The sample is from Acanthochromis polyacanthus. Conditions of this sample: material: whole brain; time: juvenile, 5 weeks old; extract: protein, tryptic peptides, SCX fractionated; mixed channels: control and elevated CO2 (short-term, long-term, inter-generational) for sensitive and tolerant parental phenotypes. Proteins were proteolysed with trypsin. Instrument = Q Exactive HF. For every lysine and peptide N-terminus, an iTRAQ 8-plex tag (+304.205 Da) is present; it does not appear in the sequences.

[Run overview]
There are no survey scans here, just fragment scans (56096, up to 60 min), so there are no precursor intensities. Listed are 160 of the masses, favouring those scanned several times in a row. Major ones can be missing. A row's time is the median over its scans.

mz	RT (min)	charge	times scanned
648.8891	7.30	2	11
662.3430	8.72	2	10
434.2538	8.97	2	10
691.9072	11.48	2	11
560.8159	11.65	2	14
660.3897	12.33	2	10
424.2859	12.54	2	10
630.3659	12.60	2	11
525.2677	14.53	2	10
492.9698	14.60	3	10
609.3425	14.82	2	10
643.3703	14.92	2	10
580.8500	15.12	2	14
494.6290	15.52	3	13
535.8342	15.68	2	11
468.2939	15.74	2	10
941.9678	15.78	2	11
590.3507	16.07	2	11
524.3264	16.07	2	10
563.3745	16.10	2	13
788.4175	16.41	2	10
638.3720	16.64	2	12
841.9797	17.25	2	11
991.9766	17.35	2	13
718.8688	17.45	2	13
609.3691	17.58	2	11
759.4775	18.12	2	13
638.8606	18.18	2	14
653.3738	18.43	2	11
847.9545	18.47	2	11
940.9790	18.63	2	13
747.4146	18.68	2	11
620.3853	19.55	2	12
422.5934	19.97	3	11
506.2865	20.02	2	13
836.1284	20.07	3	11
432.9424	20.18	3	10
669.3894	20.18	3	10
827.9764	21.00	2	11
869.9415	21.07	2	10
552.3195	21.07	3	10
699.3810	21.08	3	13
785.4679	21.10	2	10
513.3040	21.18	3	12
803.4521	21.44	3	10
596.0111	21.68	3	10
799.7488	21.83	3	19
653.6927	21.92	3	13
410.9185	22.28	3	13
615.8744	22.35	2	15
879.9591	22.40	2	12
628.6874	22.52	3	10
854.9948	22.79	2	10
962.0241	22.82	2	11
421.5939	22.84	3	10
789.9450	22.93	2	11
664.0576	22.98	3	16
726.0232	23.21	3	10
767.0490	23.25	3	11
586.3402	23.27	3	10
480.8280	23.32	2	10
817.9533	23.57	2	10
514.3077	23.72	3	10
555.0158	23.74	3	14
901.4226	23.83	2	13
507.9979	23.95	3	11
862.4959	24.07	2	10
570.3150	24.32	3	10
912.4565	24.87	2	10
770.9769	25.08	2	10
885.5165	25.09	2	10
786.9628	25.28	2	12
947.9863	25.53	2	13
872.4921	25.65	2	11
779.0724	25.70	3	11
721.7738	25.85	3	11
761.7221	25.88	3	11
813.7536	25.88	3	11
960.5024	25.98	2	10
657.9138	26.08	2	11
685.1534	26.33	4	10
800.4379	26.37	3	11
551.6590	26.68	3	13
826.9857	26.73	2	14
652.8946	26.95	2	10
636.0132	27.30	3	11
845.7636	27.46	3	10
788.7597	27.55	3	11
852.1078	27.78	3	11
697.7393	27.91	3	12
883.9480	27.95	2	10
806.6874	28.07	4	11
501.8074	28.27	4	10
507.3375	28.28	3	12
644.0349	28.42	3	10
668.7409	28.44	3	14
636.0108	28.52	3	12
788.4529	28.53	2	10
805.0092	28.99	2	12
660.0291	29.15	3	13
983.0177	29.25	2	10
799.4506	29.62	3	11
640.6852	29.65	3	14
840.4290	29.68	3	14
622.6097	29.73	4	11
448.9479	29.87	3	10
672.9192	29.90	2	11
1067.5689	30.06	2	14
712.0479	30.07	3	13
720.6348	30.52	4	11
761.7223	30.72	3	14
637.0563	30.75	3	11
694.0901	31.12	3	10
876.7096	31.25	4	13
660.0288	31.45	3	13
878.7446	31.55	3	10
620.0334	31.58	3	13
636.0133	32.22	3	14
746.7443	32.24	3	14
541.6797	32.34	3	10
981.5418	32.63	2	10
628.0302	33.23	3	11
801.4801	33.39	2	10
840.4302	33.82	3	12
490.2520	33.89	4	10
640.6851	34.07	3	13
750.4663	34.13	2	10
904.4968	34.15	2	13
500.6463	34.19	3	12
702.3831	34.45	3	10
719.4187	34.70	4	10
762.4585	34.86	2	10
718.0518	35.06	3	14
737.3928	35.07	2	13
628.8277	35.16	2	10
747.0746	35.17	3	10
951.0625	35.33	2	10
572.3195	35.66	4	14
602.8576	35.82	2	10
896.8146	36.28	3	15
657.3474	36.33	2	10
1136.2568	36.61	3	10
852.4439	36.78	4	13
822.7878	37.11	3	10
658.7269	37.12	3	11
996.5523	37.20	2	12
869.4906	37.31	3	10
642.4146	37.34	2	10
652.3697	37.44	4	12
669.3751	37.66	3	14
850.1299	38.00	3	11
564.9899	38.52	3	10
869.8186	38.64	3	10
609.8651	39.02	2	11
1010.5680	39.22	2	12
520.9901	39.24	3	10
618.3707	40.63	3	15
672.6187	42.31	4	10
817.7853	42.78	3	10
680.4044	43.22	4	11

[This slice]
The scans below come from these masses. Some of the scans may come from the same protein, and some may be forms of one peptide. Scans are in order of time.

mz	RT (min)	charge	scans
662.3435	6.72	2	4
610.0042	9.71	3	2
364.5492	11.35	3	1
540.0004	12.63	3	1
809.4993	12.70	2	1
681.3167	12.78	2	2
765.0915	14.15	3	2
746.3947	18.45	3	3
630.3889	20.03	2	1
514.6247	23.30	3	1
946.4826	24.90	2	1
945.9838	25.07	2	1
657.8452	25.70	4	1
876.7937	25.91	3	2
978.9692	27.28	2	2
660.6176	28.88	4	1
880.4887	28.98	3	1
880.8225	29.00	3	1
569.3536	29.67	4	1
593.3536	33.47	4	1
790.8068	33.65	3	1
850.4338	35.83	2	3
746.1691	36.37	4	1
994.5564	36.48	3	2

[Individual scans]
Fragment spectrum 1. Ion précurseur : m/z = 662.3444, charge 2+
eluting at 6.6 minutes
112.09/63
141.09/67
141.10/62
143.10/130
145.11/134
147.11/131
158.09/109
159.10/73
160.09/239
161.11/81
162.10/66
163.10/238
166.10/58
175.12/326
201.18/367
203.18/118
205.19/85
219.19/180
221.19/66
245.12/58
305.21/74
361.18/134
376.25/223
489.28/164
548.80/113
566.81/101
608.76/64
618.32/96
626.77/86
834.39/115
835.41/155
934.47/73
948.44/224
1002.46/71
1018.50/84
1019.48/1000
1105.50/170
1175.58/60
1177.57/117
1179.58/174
Peaks accounted for:
| m/z | ion |
|---|---|
| 112.09 | R-NH3 immonium |
| 158.09 | y1-NH3+ |
| 175.12 | y1+ |
| 245.12 | y2-NH3+ |
| 305.21 | tag ion |
| 376.25 | b1+ |
| 489.28 | y4+ |
| 618.32 | y5+ |
| 834.39 | y7+ |
| 835.41 | b5+ |
| 934.47 | b6+ |
| 948.44 | y8+ |
What it could be: {"ANSEEVQSR": 0.99}
Protein: Spectrin beta chain (A0A3Q1EEU2)

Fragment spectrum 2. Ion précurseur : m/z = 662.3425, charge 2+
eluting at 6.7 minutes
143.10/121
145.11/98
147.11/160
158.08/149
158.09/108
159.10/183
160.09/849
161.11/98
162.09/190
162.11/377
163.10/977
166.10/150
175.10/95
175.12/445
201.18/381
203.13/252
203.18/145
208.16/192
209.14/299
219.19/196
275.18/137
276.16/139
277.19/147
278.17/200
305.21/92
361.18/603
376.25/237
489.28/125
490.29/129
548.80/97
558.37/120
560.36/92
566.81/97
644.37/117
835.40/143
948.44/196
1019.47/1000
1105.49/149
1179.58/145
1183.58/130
Same precursor as scan 1 and at about the same time. Recurring here: scan 1's b1+, b5+, y1+, y4+ and y8+.
Peaks accounted for:
| m/z | ion |
|---|---|
| 158.09 | y1-NH3+ |
| 175.12 | y1+ |
| 305.21 | tag ion |
| 376.25 | b1+ |
| 489.28 | y4+ |
| 490.29 | b2+ |
| 835.40 | b5+ |
| 948.44 | y8+ |
What it could be: {"ANSEEVQSR": 0.90}
Protein: Spectrin beta chain (A0A3Q1EEU2)

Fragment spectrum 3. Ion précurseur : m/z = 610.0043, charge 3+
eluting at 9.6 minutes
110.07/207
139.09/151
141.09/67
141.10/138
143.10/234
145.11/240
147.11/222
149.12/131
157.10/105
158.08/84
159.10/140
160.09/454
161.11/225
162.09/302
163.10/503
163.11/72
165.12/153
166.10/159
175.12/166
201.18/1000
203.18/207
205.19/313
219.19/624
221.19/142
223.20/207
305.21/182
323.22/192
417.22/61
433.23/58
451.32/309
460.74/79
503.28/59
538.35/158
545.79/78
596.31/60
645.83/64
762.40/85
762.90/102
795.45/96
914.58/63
Peaks accounted for:
| m/z | ion |
|---|---|
| 305.21 | tag ion |
| 417.22 | b4++ |
| 451.32 | y1+ |
| 460.74 | b5++ |
| 538.35 | y2+ |
| 545.79 | b7++ |
| 645.83 | b9++ |
| 795.45 | y5+ |
What it could be: {"NREESLGEASK": 0.90}
Protein: Spectrin beta chain (A0A3Q1EEU2)

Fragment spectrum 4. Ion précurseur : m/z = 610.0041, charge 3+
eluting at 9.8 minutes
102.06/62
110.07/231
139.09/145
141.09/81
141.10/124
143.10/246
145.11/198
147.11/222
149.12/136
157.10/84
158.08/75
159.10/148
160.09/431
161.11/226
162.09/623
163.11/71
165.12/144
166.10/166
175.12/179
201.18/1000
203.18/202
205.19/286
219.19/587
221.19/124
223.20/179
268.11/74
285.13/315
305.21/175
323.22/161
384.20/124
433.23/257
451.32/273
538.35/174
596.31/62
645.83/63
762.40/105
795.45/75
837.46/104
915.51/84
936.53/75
Same precursor as scan 3 and at about the same time. Shared peaks include that scan's b9++, y1+, y2+ and y5+.
Peaks accounted for:
| m/z | ion |
|---|---|
| 102.06 | E immonium |
| 305.21 | tag ion |
| 451.32 | y1+ |
| 538.35 | y2+ |
| 645.83 | b9++ |
| 795.45 | y5+ |
What it could be: {"NREESLGEASK": 0.90}
Protein: Spectrin beta chain (A0A3Q1EEU2)

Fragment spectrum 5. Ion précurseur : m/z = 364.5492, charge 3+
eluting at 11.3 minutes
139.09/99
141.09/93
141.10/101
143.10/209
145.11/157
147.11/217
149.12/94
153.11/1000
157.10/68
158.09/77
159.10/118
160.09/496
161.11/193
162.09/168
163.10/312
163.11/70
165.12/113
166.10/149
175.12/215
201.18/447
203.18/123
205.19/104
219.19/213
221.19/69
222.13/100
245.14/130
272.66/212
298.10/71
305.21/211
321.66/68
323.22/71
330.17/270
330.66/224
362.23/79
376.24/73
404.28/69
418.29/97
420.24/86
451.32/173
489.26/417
Peaks accounted for: none made
What it could be: no peptide assigned

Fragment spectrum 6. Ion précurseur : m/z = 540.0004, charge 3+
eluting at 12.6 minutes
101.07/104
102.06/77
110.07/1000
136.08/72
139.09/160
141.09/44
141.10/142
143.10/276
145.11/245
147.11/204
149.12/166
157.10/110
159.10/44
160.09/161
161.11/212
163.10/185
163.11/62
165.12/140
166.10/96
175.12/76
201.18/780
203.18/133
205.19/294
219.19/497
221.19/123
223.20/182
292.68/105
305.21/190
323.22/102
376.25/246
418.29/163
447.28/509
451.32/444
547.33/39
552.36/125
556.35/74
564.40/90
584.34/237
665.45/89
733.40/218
Peaks accounted for:
| m/z | ion |
|---|---|
| 101.07 | Q immonium |
| 110.07 | H immonium |
| 292.68 | b3++ |
| 305.21 | tag ion |
| 376.25 | b1+ |
| 447.28 | b2+ |
| 451.32 | y1+ |
| 556.35 | a3+ |
| 564.40 | y2+ |
| 584.34 | b3+ |
| 665.45 | y3+ |
What it could be: {"AAHLQQTIK": 0.99}
Protein: Spectrin beta chain (A0A3Q1EEU2)

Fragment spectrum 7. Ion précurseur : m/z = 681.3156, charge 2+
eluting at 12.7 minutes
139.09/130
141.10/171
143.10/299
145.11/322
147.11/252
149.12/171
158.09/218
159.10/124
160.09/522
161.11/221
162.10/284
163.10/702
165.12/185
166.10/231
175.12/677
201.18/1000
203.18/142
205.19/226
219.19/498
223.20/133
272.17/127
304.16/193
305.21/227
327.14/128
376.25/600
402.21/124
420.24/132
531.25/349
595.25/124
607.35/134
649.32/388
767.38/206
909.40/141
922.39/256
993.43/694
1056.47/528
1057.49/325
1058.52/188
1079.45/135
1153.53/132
Peaks accounted for:
| m/z | ion |
|---|---|
| 158.09 | y1-NH3+ |
| 175.12 | y1+ |
| 305.21 | tag ion |
| 376.25 | b1+ |
| 402.21 | y4-CH4SO+ |
| 531.25 | y5-CH4SO+ |
| 595.25 | y5+ |
| 649.32 | parent-CH4SO++ |
| 767.38 | b4+ |
| 922.39 | y8-CH4SO+ |
What it could be: {"AFEDEM[Oxidation]SGR": 0.90}
Protein: Spectrin beta chain (A0A3Q1EEU2)

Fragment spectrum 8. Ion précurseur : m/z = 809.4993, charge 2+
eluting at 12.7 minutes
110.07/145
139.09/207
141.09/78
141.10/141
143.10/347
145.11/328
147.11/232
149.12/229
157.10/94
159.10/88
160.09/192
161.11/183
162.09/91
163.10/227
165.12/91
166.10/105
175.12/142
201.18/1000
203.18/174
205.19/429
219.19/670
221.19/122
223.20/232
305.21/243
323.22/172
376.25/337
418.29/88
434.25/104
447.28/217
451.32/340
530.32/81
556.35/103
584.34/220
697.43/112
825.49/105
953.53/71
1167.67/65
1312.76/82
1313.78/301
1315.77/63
Same neutral mass as scan 6, at another charge and at about the same time. Recurring here: scan 6's b1+, b2+, b3+ and y1+.
Peaks accounted for:
| m/z | ion |
|---|---|
| 110.07 | H immonium |
| 305.21 | tag ion |
| 376.25 | b1+ |
| 447.28 | b2+ |
| 451.32 | y1+ |
| 556.35 | a3+ |
| 584.34 | b3+ |
| 697.43 | b4+ |
| 825.49 | b5+ |
| 953.53 | b6+ |
| 1167.67 | b8+ |
What it could be: {"AAHLQQTIK": 0.99}
Protein: Spectrin beta chain (A0A3Q1EEU2)

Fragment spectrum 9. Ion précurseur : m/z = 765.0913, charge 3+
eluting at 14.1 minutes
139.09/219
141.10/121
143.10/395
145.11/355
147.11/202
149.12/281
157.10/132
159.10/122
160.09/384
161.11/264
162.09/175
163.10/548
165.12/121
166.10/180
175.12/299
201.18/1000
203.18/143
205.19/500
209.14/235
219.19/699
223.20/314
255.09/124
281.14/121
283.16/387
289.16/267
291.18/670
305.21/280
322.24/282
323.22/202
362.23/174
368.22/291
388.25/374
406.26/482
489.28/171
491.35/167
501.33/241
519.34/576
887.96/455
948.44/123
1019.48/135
Relative to scan 1, the neutral mass is about 969.58 Da heavier. The peaks in common include scan 1's y1+, y4+ and y8+.
Peaks accounted for:
| m/z | ion |
|---|---|
| 175.12 | y1+ |
| 305.21 | tag ion |
| 406.26 | b1+ |
| 489.28 | y4+ |
| 491.35 | a2+ |
| 501.33 | b2-H2O+ |
| 519.34 | b2+ |
| 887.96 | y13++ |
| 948.44 | y8+ |
| 1019.48 | y9+ |
What it could be: {"TLPPEKANSEEVQSR": 0.90}
Protein: Spectrin beta chain (A0A3Q1EEU2)

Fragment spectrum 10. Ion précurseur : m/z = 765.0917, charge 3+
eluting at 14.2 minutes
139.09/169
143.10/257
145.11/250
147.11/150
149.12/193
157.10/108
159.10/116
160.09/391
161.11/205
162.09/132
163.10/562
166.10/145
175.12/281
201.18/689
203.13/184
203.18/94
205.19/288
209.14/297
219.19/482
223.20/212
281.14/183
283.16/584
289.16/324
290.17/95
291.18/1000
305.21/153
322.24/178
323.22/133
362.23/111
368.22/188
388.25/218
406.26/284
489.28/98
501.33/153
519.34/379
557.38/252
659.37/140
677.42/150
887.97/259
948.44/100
Same precursor as scan 9 and at about the same time. Shared peaks include scan 9's b1+, b2+, y1+, y4+, y8+ and y13++.
Peaks accounted for:
| m/z | ion |
|---|---|
| 175.12 | y1+ |
| 305.21 | tag ion |
| 406.26 | b1+ |
| 489.28 | y4+ |
| 501.33 | b2-H2O+ |
| 519.34 | b2+ |
| 887.97 | y13++ |
| 948.44 | y8+ |
What it could be: {"TLPPEKANSEEVQSR": 0.90}
Protein: Spectrin beta chain (A0A3Q1EEU2)

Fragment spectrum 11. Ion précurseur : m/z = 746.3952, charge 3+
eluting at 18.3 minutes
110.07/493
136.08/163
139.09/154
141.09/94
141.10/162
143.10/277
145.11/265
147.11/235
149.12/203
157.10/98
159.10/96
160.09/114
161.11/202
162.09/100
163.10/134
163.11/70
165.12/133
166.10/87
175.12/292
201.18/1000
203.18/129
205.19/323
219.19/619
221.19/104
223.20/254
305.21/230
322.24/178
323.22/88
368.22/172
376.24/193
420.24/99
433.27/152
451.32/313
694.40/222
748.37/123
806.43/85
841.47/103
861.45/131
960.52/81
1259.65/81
Peaks accounted for:
| m/z | ion |
|---|---|
| 110.07 | H immonium |
| 305.21 | tag ion |
| 433.27 | b1+ |
| 451.32 | y1+ |
| 694.40 | y4+ |
| 748.37 | b4+ |
| 841.47 | y5+ |
| 861.45 | b5+ |
| 960.52 | b6+ |
| 1259.65 | b9+ |
What it could be: {"QGEELVANNHFGADK": 0.99}
Protein: Spectrin beta chain (A0A3Q1EEU2)

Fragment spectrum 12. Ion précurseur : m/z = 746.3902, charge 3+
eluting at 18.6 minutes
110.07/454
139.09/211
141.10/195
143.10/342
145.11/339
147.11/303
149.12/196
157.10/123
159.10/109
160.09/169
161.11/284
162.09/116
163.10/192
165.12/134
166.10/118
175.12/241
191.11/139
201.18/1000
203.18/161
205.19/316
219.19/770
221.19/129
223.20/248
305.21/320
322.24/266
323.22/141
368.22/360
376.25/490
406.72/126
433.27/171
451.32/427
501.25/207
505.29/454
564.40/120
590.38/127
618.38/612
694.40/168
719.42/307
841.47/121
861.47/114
Same precursor as scan 11 and at about the same time. Recurring here: scan 11's b1+, y1+, y4+ and y5+.
Peaks accounted for:
| m/z | ion |
|---|---|
| 110.07 | H immonium |
| 305.21 | tag ion |
| 433.27 | b1+ |
| 451.32 | y1+ |
| 694.40 | y4+ |
| 841.47 | y5+ |
What it could be: {"QGEELVANNHFGADK": 0.90}
Protein: Spectrin beta chain (A0A3Q1EEU2)

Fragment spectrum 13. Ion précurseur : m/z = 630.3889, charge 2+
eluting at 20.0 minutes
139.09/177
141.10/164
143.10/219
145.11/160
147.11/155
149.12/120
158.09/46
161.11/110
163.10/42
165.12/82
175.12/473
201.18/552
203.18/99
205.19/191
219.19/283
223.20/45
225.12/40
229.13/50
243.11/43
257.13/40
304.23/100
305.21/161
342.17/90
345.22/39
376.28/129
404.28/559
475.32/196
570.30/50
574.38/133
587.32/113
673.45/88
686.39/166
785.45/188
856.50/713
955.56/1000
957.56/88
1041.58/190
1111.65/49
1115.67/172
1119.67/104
Peaks accounted for:
| m/z | ion |
|---|---|
| 158.09 | y1-NH3+ |
| 175.12 | y1+ |
| 229.13 | y2-NH3+ |
| 305.21 | tag ion |
| 342.17 | internal-VNQ |
| 345.22 | y3+ |
| 376.28 | a1+ |
| 404.28 | b1+ |
| 475.32 | b2+ |
| 570.30 | y5-NH3+ |
| 574.38 | b3+ |
| 587.32 | y5+ |
| 673.45 | b4+ |
| 686.39 | y6+ |
| 785.45 | y7+ |
| 856.50 | y8+ |
What it could be: {"VAVVNQVAR": 0.99}
Protein: Spectrin beta chain (A0A3Q1EEU2)

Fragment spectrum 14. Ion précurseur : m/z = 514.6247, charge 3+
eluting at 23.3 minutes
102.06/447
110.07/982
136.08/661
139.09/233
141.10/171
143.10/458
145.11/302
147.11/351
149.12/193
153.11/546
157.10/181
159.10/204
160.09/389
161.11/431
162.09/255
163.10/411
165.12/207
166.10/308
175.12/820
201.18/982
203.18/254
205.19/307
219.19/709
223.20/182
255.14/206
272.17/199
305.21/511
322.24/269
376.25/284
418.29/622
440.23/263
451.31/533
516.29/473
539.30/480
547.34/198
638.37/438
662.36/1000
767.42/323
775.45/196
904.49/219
Peaks accounted for:
| m/z | ion |
|---|---|
| 102.06 | E immonium |
| 110.07 | H immonium |
| 175.12 | y1+ |
| 305.21 | tag ion |
| 418.29 | b1+ |
| 440.23 | y3+ |
| 539.30 | y4+ |
| 547.34 | b2+ |
| 638.37 | y5+ |
| 662.36 | b3+ |
| 767.42 | y6+ |
| 775.45 | b4+ |
| 904.49 | b5+ |
What it could be: {"LEDLEVVQHR": 0.99}
Protein: Spectrin beta chain (A0A3Q1EEU2)

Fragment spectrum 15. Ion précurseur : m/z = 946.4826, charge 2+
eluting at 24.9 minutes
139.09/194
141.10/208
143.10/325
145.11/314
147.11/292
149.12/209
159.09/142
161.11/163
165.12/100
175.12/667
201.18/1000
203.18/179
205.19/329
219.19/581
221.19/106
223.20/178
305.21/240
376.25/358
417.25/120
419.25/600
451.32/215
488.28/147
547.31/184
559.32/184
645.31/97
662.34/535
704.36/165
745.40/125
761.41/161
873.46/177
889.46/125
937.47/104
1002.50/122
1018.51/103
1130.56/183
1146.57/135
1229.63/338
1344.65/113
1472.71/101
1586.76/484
Peaks accounted for:
| m/z | ion |
|---|---|
| 159.09 | W immonium |
| 175.12 | y1+ |
| 305.21 | tag ion |
| 417.25 | y3+ |
| 419.25 | b1+ |
| 488.28 | y4+ |
| 547.31 | b2+ |
| 559.32 | y5+ |
| 645.31 | b3-NH3+ |
| 662.34 | b3+ |
| 745.40 | y6+ |
| 761.41 | b4+ |
| 873.46 | y7+ |
| 889.46 | b5+ |
| 937.47 | parent-NH3++ |
| 1002.50 | y8+ |
| 1018.51 | b6+ |
| 1130.56 | y9+ |
| 1146.57 | b7+ |
| 1229.63 | y10+ |
| 1344.65 | y11+ |
| 1472.71 | y12+ |
What it could be: {"NQDVQEQWAALER isolated at M+1": 0.99}
Protein: Spectrin beta chain (A0A3Q1EEU2)

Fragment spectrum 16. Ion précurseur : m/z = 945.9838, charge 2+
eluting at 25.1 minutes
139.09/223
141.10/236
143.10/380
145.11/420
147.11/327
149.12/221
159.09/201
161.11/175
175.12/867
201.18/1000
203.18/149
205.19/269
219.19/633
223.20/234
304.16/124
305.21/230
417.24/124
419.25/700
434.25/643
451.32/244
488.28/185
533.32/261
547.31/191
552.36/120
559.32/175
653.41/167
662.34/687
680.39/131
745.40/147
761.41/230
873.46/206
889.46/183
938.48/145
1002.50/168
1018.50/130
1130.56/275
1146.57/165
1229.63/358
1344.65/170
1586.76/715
Peaks accounted for:
| m/z | ion |
|---|---|
| 159.09 | W immonium |
| 175.12 | y1+ |
| 304.16 | y2+ |
| 417.24 | y3+ |
| 419.25 | b1+ |
| 488.28 | y4+ |
| 547.31 | b2+ |
| 559.32 | y5+ |
| 662.34 | b3+ |
| 745.40 | y6+ |
| 761.41 | b4+ |
| 873.46 | y7+ |
| 889.46 | b5+ |
| 1002.50 | y8+ |
| 1018.50 | b6+ |
| 1130.56 | y9+ |
| 1146.57 | b7+ |
| 1229.63 | y10+ |
| 1344.65 | y11+ |
What it could be: {"NQDVQEQWAALER": 0.99}
Protein: Spectrin beta chain (A0A3Q1EEU2)

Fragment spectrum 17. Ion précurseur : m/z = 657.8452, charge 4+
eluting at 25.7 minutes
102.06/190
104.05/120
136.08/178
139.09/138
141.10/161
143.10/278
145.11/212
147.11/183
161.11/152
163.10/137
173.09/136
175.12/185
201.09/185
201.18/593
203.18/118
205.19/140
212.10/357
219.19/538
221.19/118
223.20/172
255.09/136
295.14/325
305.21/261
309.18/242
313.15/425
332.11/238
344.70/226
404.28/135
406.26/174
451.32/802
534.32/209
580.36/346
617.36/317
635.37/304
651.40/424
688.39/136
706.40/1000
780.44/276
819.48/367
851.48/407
Peaks accounted for:
| m/z | ion |
|---|---|
| 102.06 | E immonium |
| 104.05 | M immonium |
| 173.09 | internal-TA |
| 201.09 | internal-AE |
| 212.10 | internal-PN |
| 295.14 | internal-PNT-H2O |
| 305.21 | tag ion |
| 313.15 | internal-PNT |
| 332.11 | internal-SED |
| 406.26 | b1+ |
| 451.32 | y1+ |
| 534.32 | b2+ |
| 580.36 | y2+ |
| 617.36 | b3-H2O+ |
| 635.37 | b3+ |
| 651.40 | y3+ |
| 688.39 | b4-H2O+ |
| 706.40 | b4+ |
| 780.44 | y4+ |
| 819.48 | b5+ |
| 851.48 | y5+ |
What it could be: {"TQTAIASEDMPNTLAEAEK": 0.99}
Protein: Spectrin beta chain (A0A3Q1EEU2)

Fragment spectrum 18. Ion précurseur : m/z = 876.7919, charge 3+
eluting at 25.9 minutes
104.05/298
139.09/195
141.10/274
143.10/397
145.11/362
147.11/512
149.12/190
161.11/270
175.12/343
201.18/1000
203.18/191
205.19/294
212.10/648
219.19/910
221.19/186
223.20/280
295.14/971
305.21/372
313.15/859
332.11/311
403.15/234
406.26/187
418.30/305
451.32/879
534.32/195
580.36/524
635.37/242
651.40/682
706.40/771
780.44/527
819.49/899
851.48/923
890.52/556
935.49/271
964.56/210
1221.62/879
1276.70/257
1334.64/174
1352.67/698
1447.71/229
Same neutral mass as scan 17, in a different charge state and at about the same time. Recurring here: that scan's b3+, b4+, b5+, y1+, y2+, y3+, y4+ and y5+.
Peaks accounted for:
| m/z | ion |
|---|---|
| 104.05 | M immonium |
| 212.10 | internal-PN |
| 295.14 | internal-PNT-H2O |
| 305.21 | tag ion |
| 313.15 | internal-PNT |
| 332.11 | internal-SED |
| 403.15 | internal-ASED |
| 406.26 | b1+ |
| 451.32 | y1+ |
| 534.32 | b2+ |
| 580.36 | y2+ |
| 635.37 | b3+ |
| 651.40 | y3+ |
| 706.40 | b4+ |
| 780.44 | y4+ |
| 819.49 | b5+ |
| 851.48 | y5+ |
| 890.52 | b6+ |
| 964.56 | y6+ |
| 1221.62 | b9+ |
| 1276.70 | y9+ |
| 1334.64 | b10-H2O+ |
| 1352.67 | b10+ |
What it could be: {"TQTAIASEDMPNTLAEAEK": 0.99}
Protein: Spectrin beta chain (A0A3Q1EEU2)

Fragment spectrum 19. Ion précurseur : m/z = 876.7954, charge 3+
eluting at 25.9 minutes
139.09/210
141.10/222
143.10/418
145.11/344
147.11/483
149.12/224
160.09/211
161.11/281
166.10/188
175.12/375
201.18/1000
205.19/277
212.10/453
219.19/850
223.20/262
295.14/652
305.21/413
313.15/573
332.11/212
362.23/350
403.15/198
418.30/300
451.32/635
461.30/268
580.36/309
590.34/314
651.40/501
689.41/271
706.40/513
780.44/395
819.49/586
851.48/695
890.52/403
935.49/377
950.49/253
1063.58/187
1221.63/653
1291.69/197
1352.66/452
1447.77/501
Same precursor as scan 18 and at about the same time. Recurring here: that scan's b6+, b9+, b10+, y1+, y2+, y3+, y4+ and y5+.
Peaks accounted for:
| m/z | ion |
|---|---|
| 295.14 | internal-PNT-H2O |
| 305.21 | tag ion |
| 313.15 | internal-PNT |
| 332.11 | internal-SED |
| 403.15 | internal-ASED |
| 451.32 | y1+ |
| 580.36 | y2+ |
| 651.40 | y3+ |
| 706.40 | b4+ |
| 780.44 | y4+ |
| 819.49 | b5+ |
| 851.48 | y5+ |
| 890.52 | b6+ |
| 1221.63 | b9+ |
| 1352.66 | b10+ |
What it could be: {"TQTAIASEDMPNTLAEAEK": 0.99}
Protein: Spectrin beta chain (A0A3Q1EEU2)

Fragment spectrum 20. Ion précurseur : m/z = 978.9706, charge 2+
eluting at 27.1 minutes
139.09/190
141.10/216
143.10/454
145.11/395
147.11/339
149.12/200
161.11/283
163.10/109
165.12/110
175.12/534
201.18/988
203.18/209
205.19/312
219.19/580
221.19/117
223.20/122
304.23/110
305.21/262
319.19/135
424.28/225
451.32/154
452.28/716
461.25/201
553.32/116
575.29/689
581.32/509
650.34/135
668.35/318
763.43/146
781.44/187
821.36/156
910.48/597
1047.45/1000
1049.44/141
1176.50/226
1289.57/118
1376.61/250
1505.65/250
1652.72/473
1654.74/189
Peaks accounted for:
| m/z | ion |
|---|---|
| 175.12 | y1+ |
| 305.21 | tag ion |
| 424.28 | a1+ |
| 452.28 | b1+ |
| 461.25 | y4+ |
| 553.32 | a2+ |
| 575.29 | y5+ |
| 581.32 | b2+ |
| 650.34 | b3-H2O+ |
| 668.35 | b3+ |
| 763.43 | b4-H2O+ |
| 781.44 | b4+ |
| 821.36 | y7+ |
| 910.48 | b5+ |
| 1047.45 | y9+ |
| 1176.50 | y10+ |
| 1289.57 | y11+ |
| 1376.61 | y12+ |
| 1505.65 | y13+ |
What it could be: {"FESLEPEMN[Deamidated]NQASR": 0.95}
Protein: Spectrin beta chain (A0A3Q1EEU2)

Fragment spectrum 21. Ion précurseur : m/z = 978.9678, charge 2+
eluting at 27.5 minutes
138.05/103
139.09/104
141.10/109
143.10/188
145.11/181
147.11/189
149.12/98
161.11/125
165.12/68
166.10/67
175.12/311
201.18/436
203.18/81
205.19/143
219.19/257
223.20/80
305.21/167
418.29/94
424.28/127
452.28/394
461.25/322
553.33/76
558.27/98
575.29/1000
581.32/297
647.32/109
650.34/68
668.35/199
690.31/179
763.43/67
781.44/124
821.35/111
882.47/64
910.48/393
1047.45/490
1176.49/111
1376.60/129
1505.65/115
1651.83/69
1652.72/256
Same precursor as scan 20 and at about the same time. The peaks in common include that scan's y1+, y4+, y5+, y7+, y9+, y10+, y12+ and y13+.
Peaks accounted for:
| m/z | ion |
|---|---|
| 175.12 | y1+ |
| 305.21 | tag ion |
| 424.28 | a1+ |
| 452.28 | b1+ |
| 461.25 | y4+ |
| 553.33 | a2+ |
| 558.27 | y5-NH3+ |
| 575.29 | y5+ |
| 581.32 | b2+ |
| 650.34 | b3-H2O+ |
| 668.35 | b3+ |
| 690.31 | y6+ |
| 763.43 | b4-H2O+ |
| 781.44 | b4+ |
| 821.35 | y7+ |
| 910.48 | b5+ |
| 1047.45 | y9+ |
| 1176.49 | y10+ |
| 1376.60 | y12+ |
| 1505.65 | y13+ |
What it could be: {"FESLEPEMN[Deamidated]NQASR": 0.98}
Protein: Spectrin beta chain (A0A3Q1EEU2)

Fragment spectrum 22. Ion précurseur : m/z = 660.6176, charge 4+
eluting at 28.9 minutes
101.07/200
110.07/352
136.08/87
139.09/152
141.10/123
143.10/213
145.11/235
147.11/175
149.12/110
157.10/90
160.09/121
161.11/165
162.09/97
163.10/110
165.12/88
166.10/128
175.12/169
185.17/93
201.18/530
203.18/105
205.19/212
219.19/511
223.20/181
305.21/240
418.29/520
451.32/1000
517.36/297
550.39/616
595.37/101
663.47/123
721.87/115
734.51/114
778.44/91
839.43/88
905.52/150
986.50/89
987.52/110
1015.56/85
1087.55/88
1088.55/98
Peaks accounted for:
| m/z | ion |
|---|---|
| 101.07 | Q immonium |
| 110.07 | H immonium |
| 157.10 | internal-VG |
| 305.21 | tag ion |
| 418.29 | b1+ |
| 451.32 | y1+ |
| 517.36 | b2+ |
| 550.39 | y2+ |
| 663.47 | y3+ |
| 721.87 | b11++ |
| 734.51 | y4+ |
| 905.52 | b6+ |
What it could be: {"IVSSVDVGHDEFSTQALVK": 0.90}
Protein: Spectrin beta chain (A0A3Q1EEU2)
Likely co-fragmented peptide: LVM[Oxidation]NLTFEDIHAVR, 3+, precursor 660.03. Ions: y1+ 175.12, y5+ 595.37, b4+ 778.44, y7+ 839.43, y8+ 986.50, y9+ 1087.55

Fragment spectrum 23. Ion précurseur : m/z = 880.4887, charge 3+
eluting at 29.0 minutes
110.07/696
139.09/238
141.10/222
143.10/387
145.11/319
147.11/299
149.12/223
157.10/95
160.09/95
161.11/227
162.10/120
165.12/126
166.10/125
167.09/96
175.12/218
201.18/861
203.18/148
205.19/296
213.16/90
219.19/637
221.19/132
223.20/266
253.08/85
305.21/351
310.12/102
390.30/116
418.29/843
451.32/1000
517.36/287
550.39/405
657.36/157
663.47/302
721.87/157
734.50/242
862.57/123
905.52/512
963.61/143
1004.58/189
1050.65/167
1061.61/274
The same neutral mass as scan 22, at another charge and at about the same time. The peaks in common include scan 22's b1+, b2+, b6+, b11++, y1+, y2+, y3+ and y4+.
Peaks accounted for:
| m/z | ion |
|---|---|
| 110.07 | H immonium |
| 157.10 | internal-VG |
| 213.16 | internal-LV |
| 305.21 | tag ion |
| 310.12 | internal-GHD |
| 390.30 | a1+ |
| 418.29 | b1+ |
| 451.32 | y1+ |
| 517.36 | b2+ |
| 550.39 | y2+ |
| 657.36 | b10++ |
| 663.47 | y3+ |
| 721.87 | b11++ |
| 734.50 | y4+ |
| 862.57 | y5+ |
| 905.52 | b6+ |
| 963.61 | y6+ |
| 1004.58 | b7+ |
| 1050.65 | y7+ |
| 1061.61 | b8+ |
What it could be: {"IVSSVDVGHDEFSTQALVK": 0.99}
Protein: Spectrin beta chain (A0A3Q1EEU2)

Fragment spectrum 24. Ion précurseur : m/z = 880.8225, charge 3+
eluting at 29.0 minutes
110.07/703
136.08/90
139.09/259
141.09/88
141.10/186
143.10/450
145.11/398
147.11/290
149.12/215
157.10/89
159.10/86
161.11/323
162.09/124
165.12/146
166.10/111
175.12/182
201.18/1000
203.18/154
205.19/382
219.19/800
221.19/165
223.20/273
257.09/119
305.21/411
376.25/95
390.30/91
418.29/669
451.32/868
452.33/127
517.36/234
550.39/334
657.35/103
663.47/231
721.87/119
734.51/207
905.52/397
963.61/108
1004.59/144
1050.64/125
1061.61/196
Peaks accounted for:
| m/z | ion |
|---|---|
| 110.07 | H immonium |
| 157.10 | internal-VG |
| 305.21 | tag ion |
| 390.30 | a1+ |
| 418.29 | b1+ |
| 451.32 | y1+ |
| 517.36 | b2+ |
| 550.39 | y2+ |
| 657.35 | b10++ |
| 663.47 | y3+ |
| 721.87 | b11++ |
| 734.51 | y4+ |
| 905.52 | b6+ |
| 963.61 | y6+ |
| 1004.59 | b7+ |
| 1050.64 | y7+ |
| 1061.61 | b8+ |
What it could be: {"IVSSVDVGHDEFSTQALVK isolated at M+1": 0.99}
Protein: Spectrin beta chain (A0A3Q1EEU2)

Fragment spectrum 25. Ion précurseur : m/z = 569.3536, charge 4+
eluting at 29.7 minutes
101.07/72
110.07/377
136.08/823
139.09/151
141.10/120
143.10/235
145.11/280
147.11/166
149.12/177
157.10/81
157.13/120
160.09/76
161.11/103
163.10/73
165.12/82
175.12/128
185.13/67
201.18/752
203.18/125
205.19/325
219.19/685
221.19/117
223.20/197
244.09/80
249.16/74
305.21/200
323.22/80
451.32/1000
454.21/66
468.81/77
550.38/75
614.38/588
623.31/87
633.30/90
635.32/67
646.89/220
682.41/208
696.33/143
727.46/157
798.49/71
Peaks accounted for:
| m/z | ion |
|---|---|
| 101.07 | Q immonium |
| 136.08 | Y immonium |
| 305.21 | tag ion |
| 451.32 | y1+ |
| 468.81 | b3++ |
| 614.38 | y2+ |
| 646.89 | b6++ |
| 682.41 | b7++ |
| 727.46 | y3+ |
| 798.49 | y4+ |
What it could be: {"KQALQDALALYK": 0.99}
Protein: Spectrin beta chain (A0A3Q1EEU2)

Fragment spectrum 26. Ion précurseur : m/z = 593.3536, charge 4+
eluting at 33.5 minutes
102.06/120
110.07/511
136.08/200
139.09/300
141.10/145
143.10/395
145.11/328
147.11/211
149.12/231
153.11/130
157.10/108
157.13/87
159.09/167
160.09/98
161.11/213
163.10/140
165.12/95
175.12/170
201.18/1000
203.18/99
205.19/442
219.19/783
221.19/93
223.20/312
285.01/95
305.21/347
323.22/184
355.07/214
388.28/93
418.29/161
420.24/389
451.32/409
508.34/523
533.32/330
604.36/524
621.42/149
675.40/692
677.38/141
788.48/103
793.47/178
Peaks accounted for:
| m/z | ion |
|---|---|
| 102.06 | E immonium |
| 305.21 | tag ion |
| 420.24 | b1+ |
| 451.32 | y1+ |
| 508.34 | y2+ |
| 533.32 | b2+ |
| 604.36 | b3+ |
| 621.42 | y3+ |
| 675.40 | b4+ |
| 788.48 | b5+ |
| 793.47 | y5+ |
What it could be: {"DLAAIEDKLGDLGK": 0.99}
Protein: Spectrin beta chain (A0A3Q1EEU2)

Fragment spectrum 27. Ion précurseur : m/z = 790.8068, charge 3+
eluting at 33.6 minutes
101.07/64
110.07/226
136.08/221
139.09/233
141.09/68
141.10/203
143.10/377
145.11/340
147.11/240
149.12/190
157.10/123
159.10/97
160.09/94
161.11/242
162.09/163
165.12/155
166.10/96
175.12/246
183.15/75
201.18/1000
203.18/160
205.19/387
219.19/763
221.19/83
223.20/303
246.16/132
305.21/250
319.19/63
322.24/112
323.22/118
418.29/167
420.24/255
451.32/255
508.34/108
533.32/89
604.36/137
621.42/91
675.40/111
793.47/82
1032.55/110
Same neutral mass as scan 26, at another charge and at about the same time. The peaks in common include that scan's b1+, b2+, b3+, b4+, y1+, y2+, y3+ and y5+.
Peaks accounted for:
| m/z | ion |
|---|---|
| 246.16 | y2-NH3++ |
| 305.21 | tag ion |
| 420.24 | b1+ |
| 451.32 | y1+ |
| 508.34 | y2+ |
| 533.32 | b2+ |
| 604.36 | b3+ |
| 621.42 | y3+ |
| 675.40 | b4+ |
| 793.47 | y5+ |
| 1032.55 | b7+ |
What it could be: {"DLAAIEDKLGDLGK": 0.99}
Protein: Spectrin beta chain (A0A3Q1EEU2)

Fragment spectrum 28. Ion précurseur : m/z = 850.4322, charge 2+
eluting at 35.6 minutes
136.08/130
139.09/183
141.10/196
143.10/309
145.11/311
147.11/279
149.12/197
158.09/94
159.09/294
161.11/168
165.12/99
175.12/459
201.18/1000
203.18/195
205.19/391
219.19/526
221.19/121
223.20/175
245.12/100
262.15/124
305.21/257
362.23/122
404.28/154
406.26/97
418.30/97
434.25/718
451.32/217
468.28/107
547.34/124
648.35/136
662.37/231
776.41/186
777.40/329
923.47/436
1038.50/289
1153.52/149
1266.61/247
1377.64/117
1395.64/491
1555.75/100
Peaks accounted for:
| m/z | ion |
|---|---|
| 158.09 | y1-NH3+ |
| 159.09 | W immonium |
| 175.12 | y1+ |
| 245.12 | y2-NH3+ |
| 262.15 | y2+ |
| 305.21 | tag ion |
| 406.26 | a1+ |
| 434.25 | b1+ |
| 547.34 | b2+ |
| 648.35 | y5+ |
| 662.37 | b3+ |
| 776.41 | y6+ |
| 777.40 | b4+ |
| 923.47 | y7+ |
| 1038.50 | y8+ |
| 1153.52 | y9+ |
| 1266.61 | y10+ |
What it could be: {"ELDDFQSWLSR": 0.99}
Protein: Spectrin beta chain (A0A3Q1EEU2)

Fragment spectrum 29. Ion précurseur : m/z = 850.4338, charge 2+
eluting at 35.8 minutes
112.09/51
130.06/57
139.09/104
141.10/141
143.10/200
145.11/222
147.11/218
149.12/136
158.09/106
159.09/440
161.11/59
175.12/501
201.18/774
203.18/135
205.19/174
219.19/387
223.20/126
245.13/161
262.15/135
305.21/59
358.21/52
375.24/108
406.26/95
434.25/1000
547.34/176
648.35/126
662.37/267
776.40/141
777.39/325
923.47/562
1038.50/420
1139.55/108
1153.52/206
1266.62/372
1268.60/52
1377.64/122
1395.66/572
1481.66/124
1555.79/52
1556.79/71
Same precursor as scan 28 and at about the same time. Shared peaks include that scan's y1+, y2+, y5+, y6+, y7+, y8+, y9+ and y10+.
Peaks accounted for:
| m/z | ion |
|---|---|
| 112.09 | R-NH3 immonium |
| 158.09 | y1-NH3+ |
| 159.09 | W immonium |
| 175.12 | y1+ |
| 245.13 | y2-NH3+ |
| 262.15 | y2+ |
| 305.21 | tag ion |
| 358.21 | y3-NH3+ |
| 375.24 | y3+ |
| 406.26 | a1+ |
| 434.25 | b1+ |
| 547.34 | b2+ |
| 648.35 | y5+ |
| 662.37 | b3+ |
| 776.40 | y6+ |
| 777.39 | b4+ |
| 923.47 | y7+ |
| 1038.50 | y8+ |
| 1139.55 | b7+ |
| 1153.52 | y9+ |
| 1266.62 | y10+ |
What it could be: {"ELDDFQSWLSR": 0.99}
Protein: Spectrin beta chain (A0A3Q1EEU2)

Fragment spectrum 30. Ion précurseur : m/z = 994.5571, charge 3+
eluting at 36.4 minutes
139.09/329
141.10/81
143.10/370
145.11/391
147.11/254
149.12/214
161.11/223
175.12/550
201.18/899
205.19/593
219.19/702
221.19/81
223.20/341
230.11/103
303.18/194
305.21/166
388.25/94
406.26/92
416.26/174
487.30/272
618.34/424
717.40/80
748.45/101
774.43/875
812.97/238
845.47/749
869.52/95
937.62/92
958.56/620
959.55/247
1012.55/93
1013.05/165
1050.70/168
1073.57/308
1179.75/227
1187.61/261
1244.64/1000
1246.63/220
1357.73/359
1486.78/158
Peaks accounted for:
| m/z | ion |
|---|---|
| 175.12 | y1+ |
| 230.11 | internal-TQ |
| 303.18 | y2+ |
| 406.26 | b1+ |
| 416.26 | y3+ |
| 487.30 | y4+ |
| 618.34 | y5+ |
| 717.40 | y6+ |
| 748.45 | b8++ |
| 774.43 | y7+ |
| 812.97 | b9++ |
| 845.47 | y8+ |
| 869.52 | b10++ |
| 937.62 | b3+ |
| 958.56 | y9+ |
| 1012.55 | b13++ |
| 1013.05 | b13++ isotope |
| 1050.70 | b4+ |
| 1073.57 | y10+ |
| 1179.75 | b5+ |
| 1187.61 | y11+ |
| 1244.64 | y12+ |
| 1357.73 | y13+ |
| 1486.78 | y14+ |
What it could be: {"TKVIESTQELGNDLAGVMALQR": 0.99}
Protein: Spectrin beta chain (A0A3Q1EEU2)

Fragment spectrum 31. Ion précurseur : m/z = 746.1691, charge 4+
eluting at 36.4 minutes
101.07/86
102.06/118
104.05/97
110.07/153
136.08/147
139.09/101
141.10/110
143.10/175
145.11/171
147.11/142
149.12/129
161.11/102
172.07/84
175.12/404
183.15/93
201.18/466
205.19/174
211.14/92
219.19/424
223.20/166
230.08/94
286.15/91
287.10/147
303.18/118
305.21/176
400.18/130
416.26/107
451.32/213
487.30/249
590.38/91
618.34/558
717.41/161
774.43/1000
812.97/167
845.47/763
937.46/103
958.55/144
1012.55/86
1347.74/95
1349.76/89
Same neutral mass as scan 30, at another charge and at about the same time. The peaks in common include that scan's y2+, y3+, y4+, y5+, y6+, y7+, y8+ and y9+.
Peaks accounted for:
| m/z | ion |
|---|---|
| 101.07 | Q immonium |
| 102.06 | E immonium |
| 104.05 | M immonium |
| 172.07 | internal-GN |
| 175.12 | y1+ |
| 230.08 | internal-ND |
| 286.15 | y2-NH3+ |
| 287.10 | internal-GND |
| 303.18 | y2+ |
| 400.18 | internal-LGND |
| 416.26 | y3+ |
| 487.30 | y4+ |
| 590.38 | b5++ |
| 618.34 | y5+ |
| 717.41 | y6+ |
| 774.43 | y7+ |
| 812.97 | b9++ |
| 845.47 | y8+ |
| 958.55 | y9+ |
| 1012.55 | b13++ |
What it could be: {"TKVIESTQELGNDLAGVMALQR": 0.99}
Protein: Spectrin beta chain (A0A3Q1EEU2)

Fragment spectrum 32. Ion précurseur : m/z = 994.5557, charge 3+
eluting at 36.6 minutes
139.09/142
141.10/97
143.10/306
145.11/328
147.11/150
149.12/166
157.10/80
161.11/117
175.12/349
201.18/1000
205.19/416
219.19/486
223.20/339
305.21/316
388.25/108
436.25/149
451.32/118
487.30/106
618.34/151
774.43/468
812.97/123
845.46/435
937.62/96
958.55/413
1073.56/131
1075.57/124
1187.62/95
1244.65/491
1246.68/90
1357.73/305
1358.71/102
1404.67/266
Same neutral mass as scan 31, at another charge and at about the same time. The peaks in common include that scan's b9++, y1+, y4+, y5+, y7+, y8+ and y9+.
Peaks accounted for:
| m/z | ion |
|---|---|
| 175.12 | y1+ |
| 305.21 | tag ion |
| 487.30 | y4+ |
| 618.34 | y5+ |
| 774.43 | y7+ |
| 812.97 | b9++ |
| 845.46 | y8+ |
| 937.62 | b3+ |
| 958.55 | y9+ |
| 1073.56 | y10+ |
| 1187.62 | y11+ |
| 1244.65 | y12+ |
| 1357.73 | y13+ |
What it could be: {"TKVIESTQELGNDLAGVMALQR": 0.99}
Protein: Spectrin beta chain (A0A3Q1EEU2)

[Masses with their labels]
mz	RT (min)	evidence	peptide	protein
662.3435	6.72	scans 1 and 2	ANSEEVQSR	Spectrin beta chain (A0A3Q1EEU2)
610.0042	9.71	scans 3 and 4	NREESLGEASK	Spectrin beta chain (A0A3Q1EEU2)
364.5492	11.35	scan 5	unlabelled	-
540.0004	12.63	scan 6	AAHLQQTIK	Spectrin beta chain (A0A3Q1EEU2)
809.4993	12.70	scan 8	AAHLQQTIK	Spectrin beta chain (A0A3Q1EEU2)
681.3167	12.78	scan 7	AFEDEM[Oxidation]SGR	Spectrin beta chain (A0A3Q1EEU2)
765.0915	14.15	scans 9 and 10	TLPPEKANSEEVQSR	Spectrin beta chain (A0A3Q1EEU2)
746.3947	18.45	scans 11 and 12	QGEELVANNHFGADK	Spectrin beta chain (A0A3Q1EEU2)
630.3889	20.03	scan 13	VAVVNQVAR	Spectrin beta chain (A0A3Q1EEU2)
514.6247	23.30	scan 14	LEDLEVVQHR	Spectrin beta chain (A0A3Q1EEU2)
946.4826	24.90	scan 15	NQDVQEQWAALER isolated at M+1	Spectrin beta chain (A0A3Q1EEU2)
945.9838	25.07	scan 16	NQDVQEQWAALER	Spectrin beta chain (A0A3Q1EEU2)
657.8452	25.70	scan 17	TQTAIASEDMPNTLAEAEK	Spectrin beta chain (A0A3Q1EEU2)
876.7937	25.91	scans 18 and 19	TQTAIASEDMPNTLAEAEK	Spectrin beta chain (A0A3Q1EEU2)
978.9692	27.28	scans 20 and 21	FESLEPEMN[Deamidated]NQASR	Spectrin beta chain (A0A3Q1EEU2)
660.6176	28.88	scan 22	IVSSVDVGHDEFSTQALVK	Spectrin beta chain (A0A3Q1EEU2)
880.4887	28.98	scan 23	IVSSVDVGHDEFSTQALVK	Spectrin beta chain (A0A3Q1EEU2)
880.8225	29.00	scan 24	IVSSVDVGHDEFSTQALVK isolated at M+1	Spectrin beta chain (A0A3Q1EEU2)
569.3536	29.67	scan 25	KQALQDALALYK	Spectrin beta chain (A0A3Q1EEU2)
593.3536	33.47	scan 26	DLAAIEDKLGDLGK	Spectrin beta chain (A0A3Q1EEU2)
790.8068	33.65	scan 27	DLAAIEDKLGDLGK	Spectrin beta chain (A0A3Q1EEU2)
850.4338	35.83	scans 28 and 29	ELDDFQSWLSR	Spectrin beta chain (A0A3Q1EEU2)
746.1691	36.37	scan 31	TKVIESTQELGNDLAGVMALQR	Spectrin beta chain (A0A3Q1EEU2)
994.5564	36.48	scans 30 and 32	TKVIESTQELGNDLAGVMALQR	Spectrin beta chain (A0A3Q1EEU2)

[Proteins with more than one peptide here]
- Scans 1, 2, 3, 4, 6, 7, 8, 9, 10, 11, 12, 13, 14, 15, 16, 17, 18, 19, 20, 21, 22, 23, 24, 25, 26, 27, 28, 29, 30, 31 and 32: 16 peptides of Spectrin beta chain (A0A3Q1EEU2). These scans cover residues 602-634, 639-651, 686-704, 729-743, 762-773, 801-833, 895-916, 924-937, 973-983 and 990-1019 of its 2034 residues.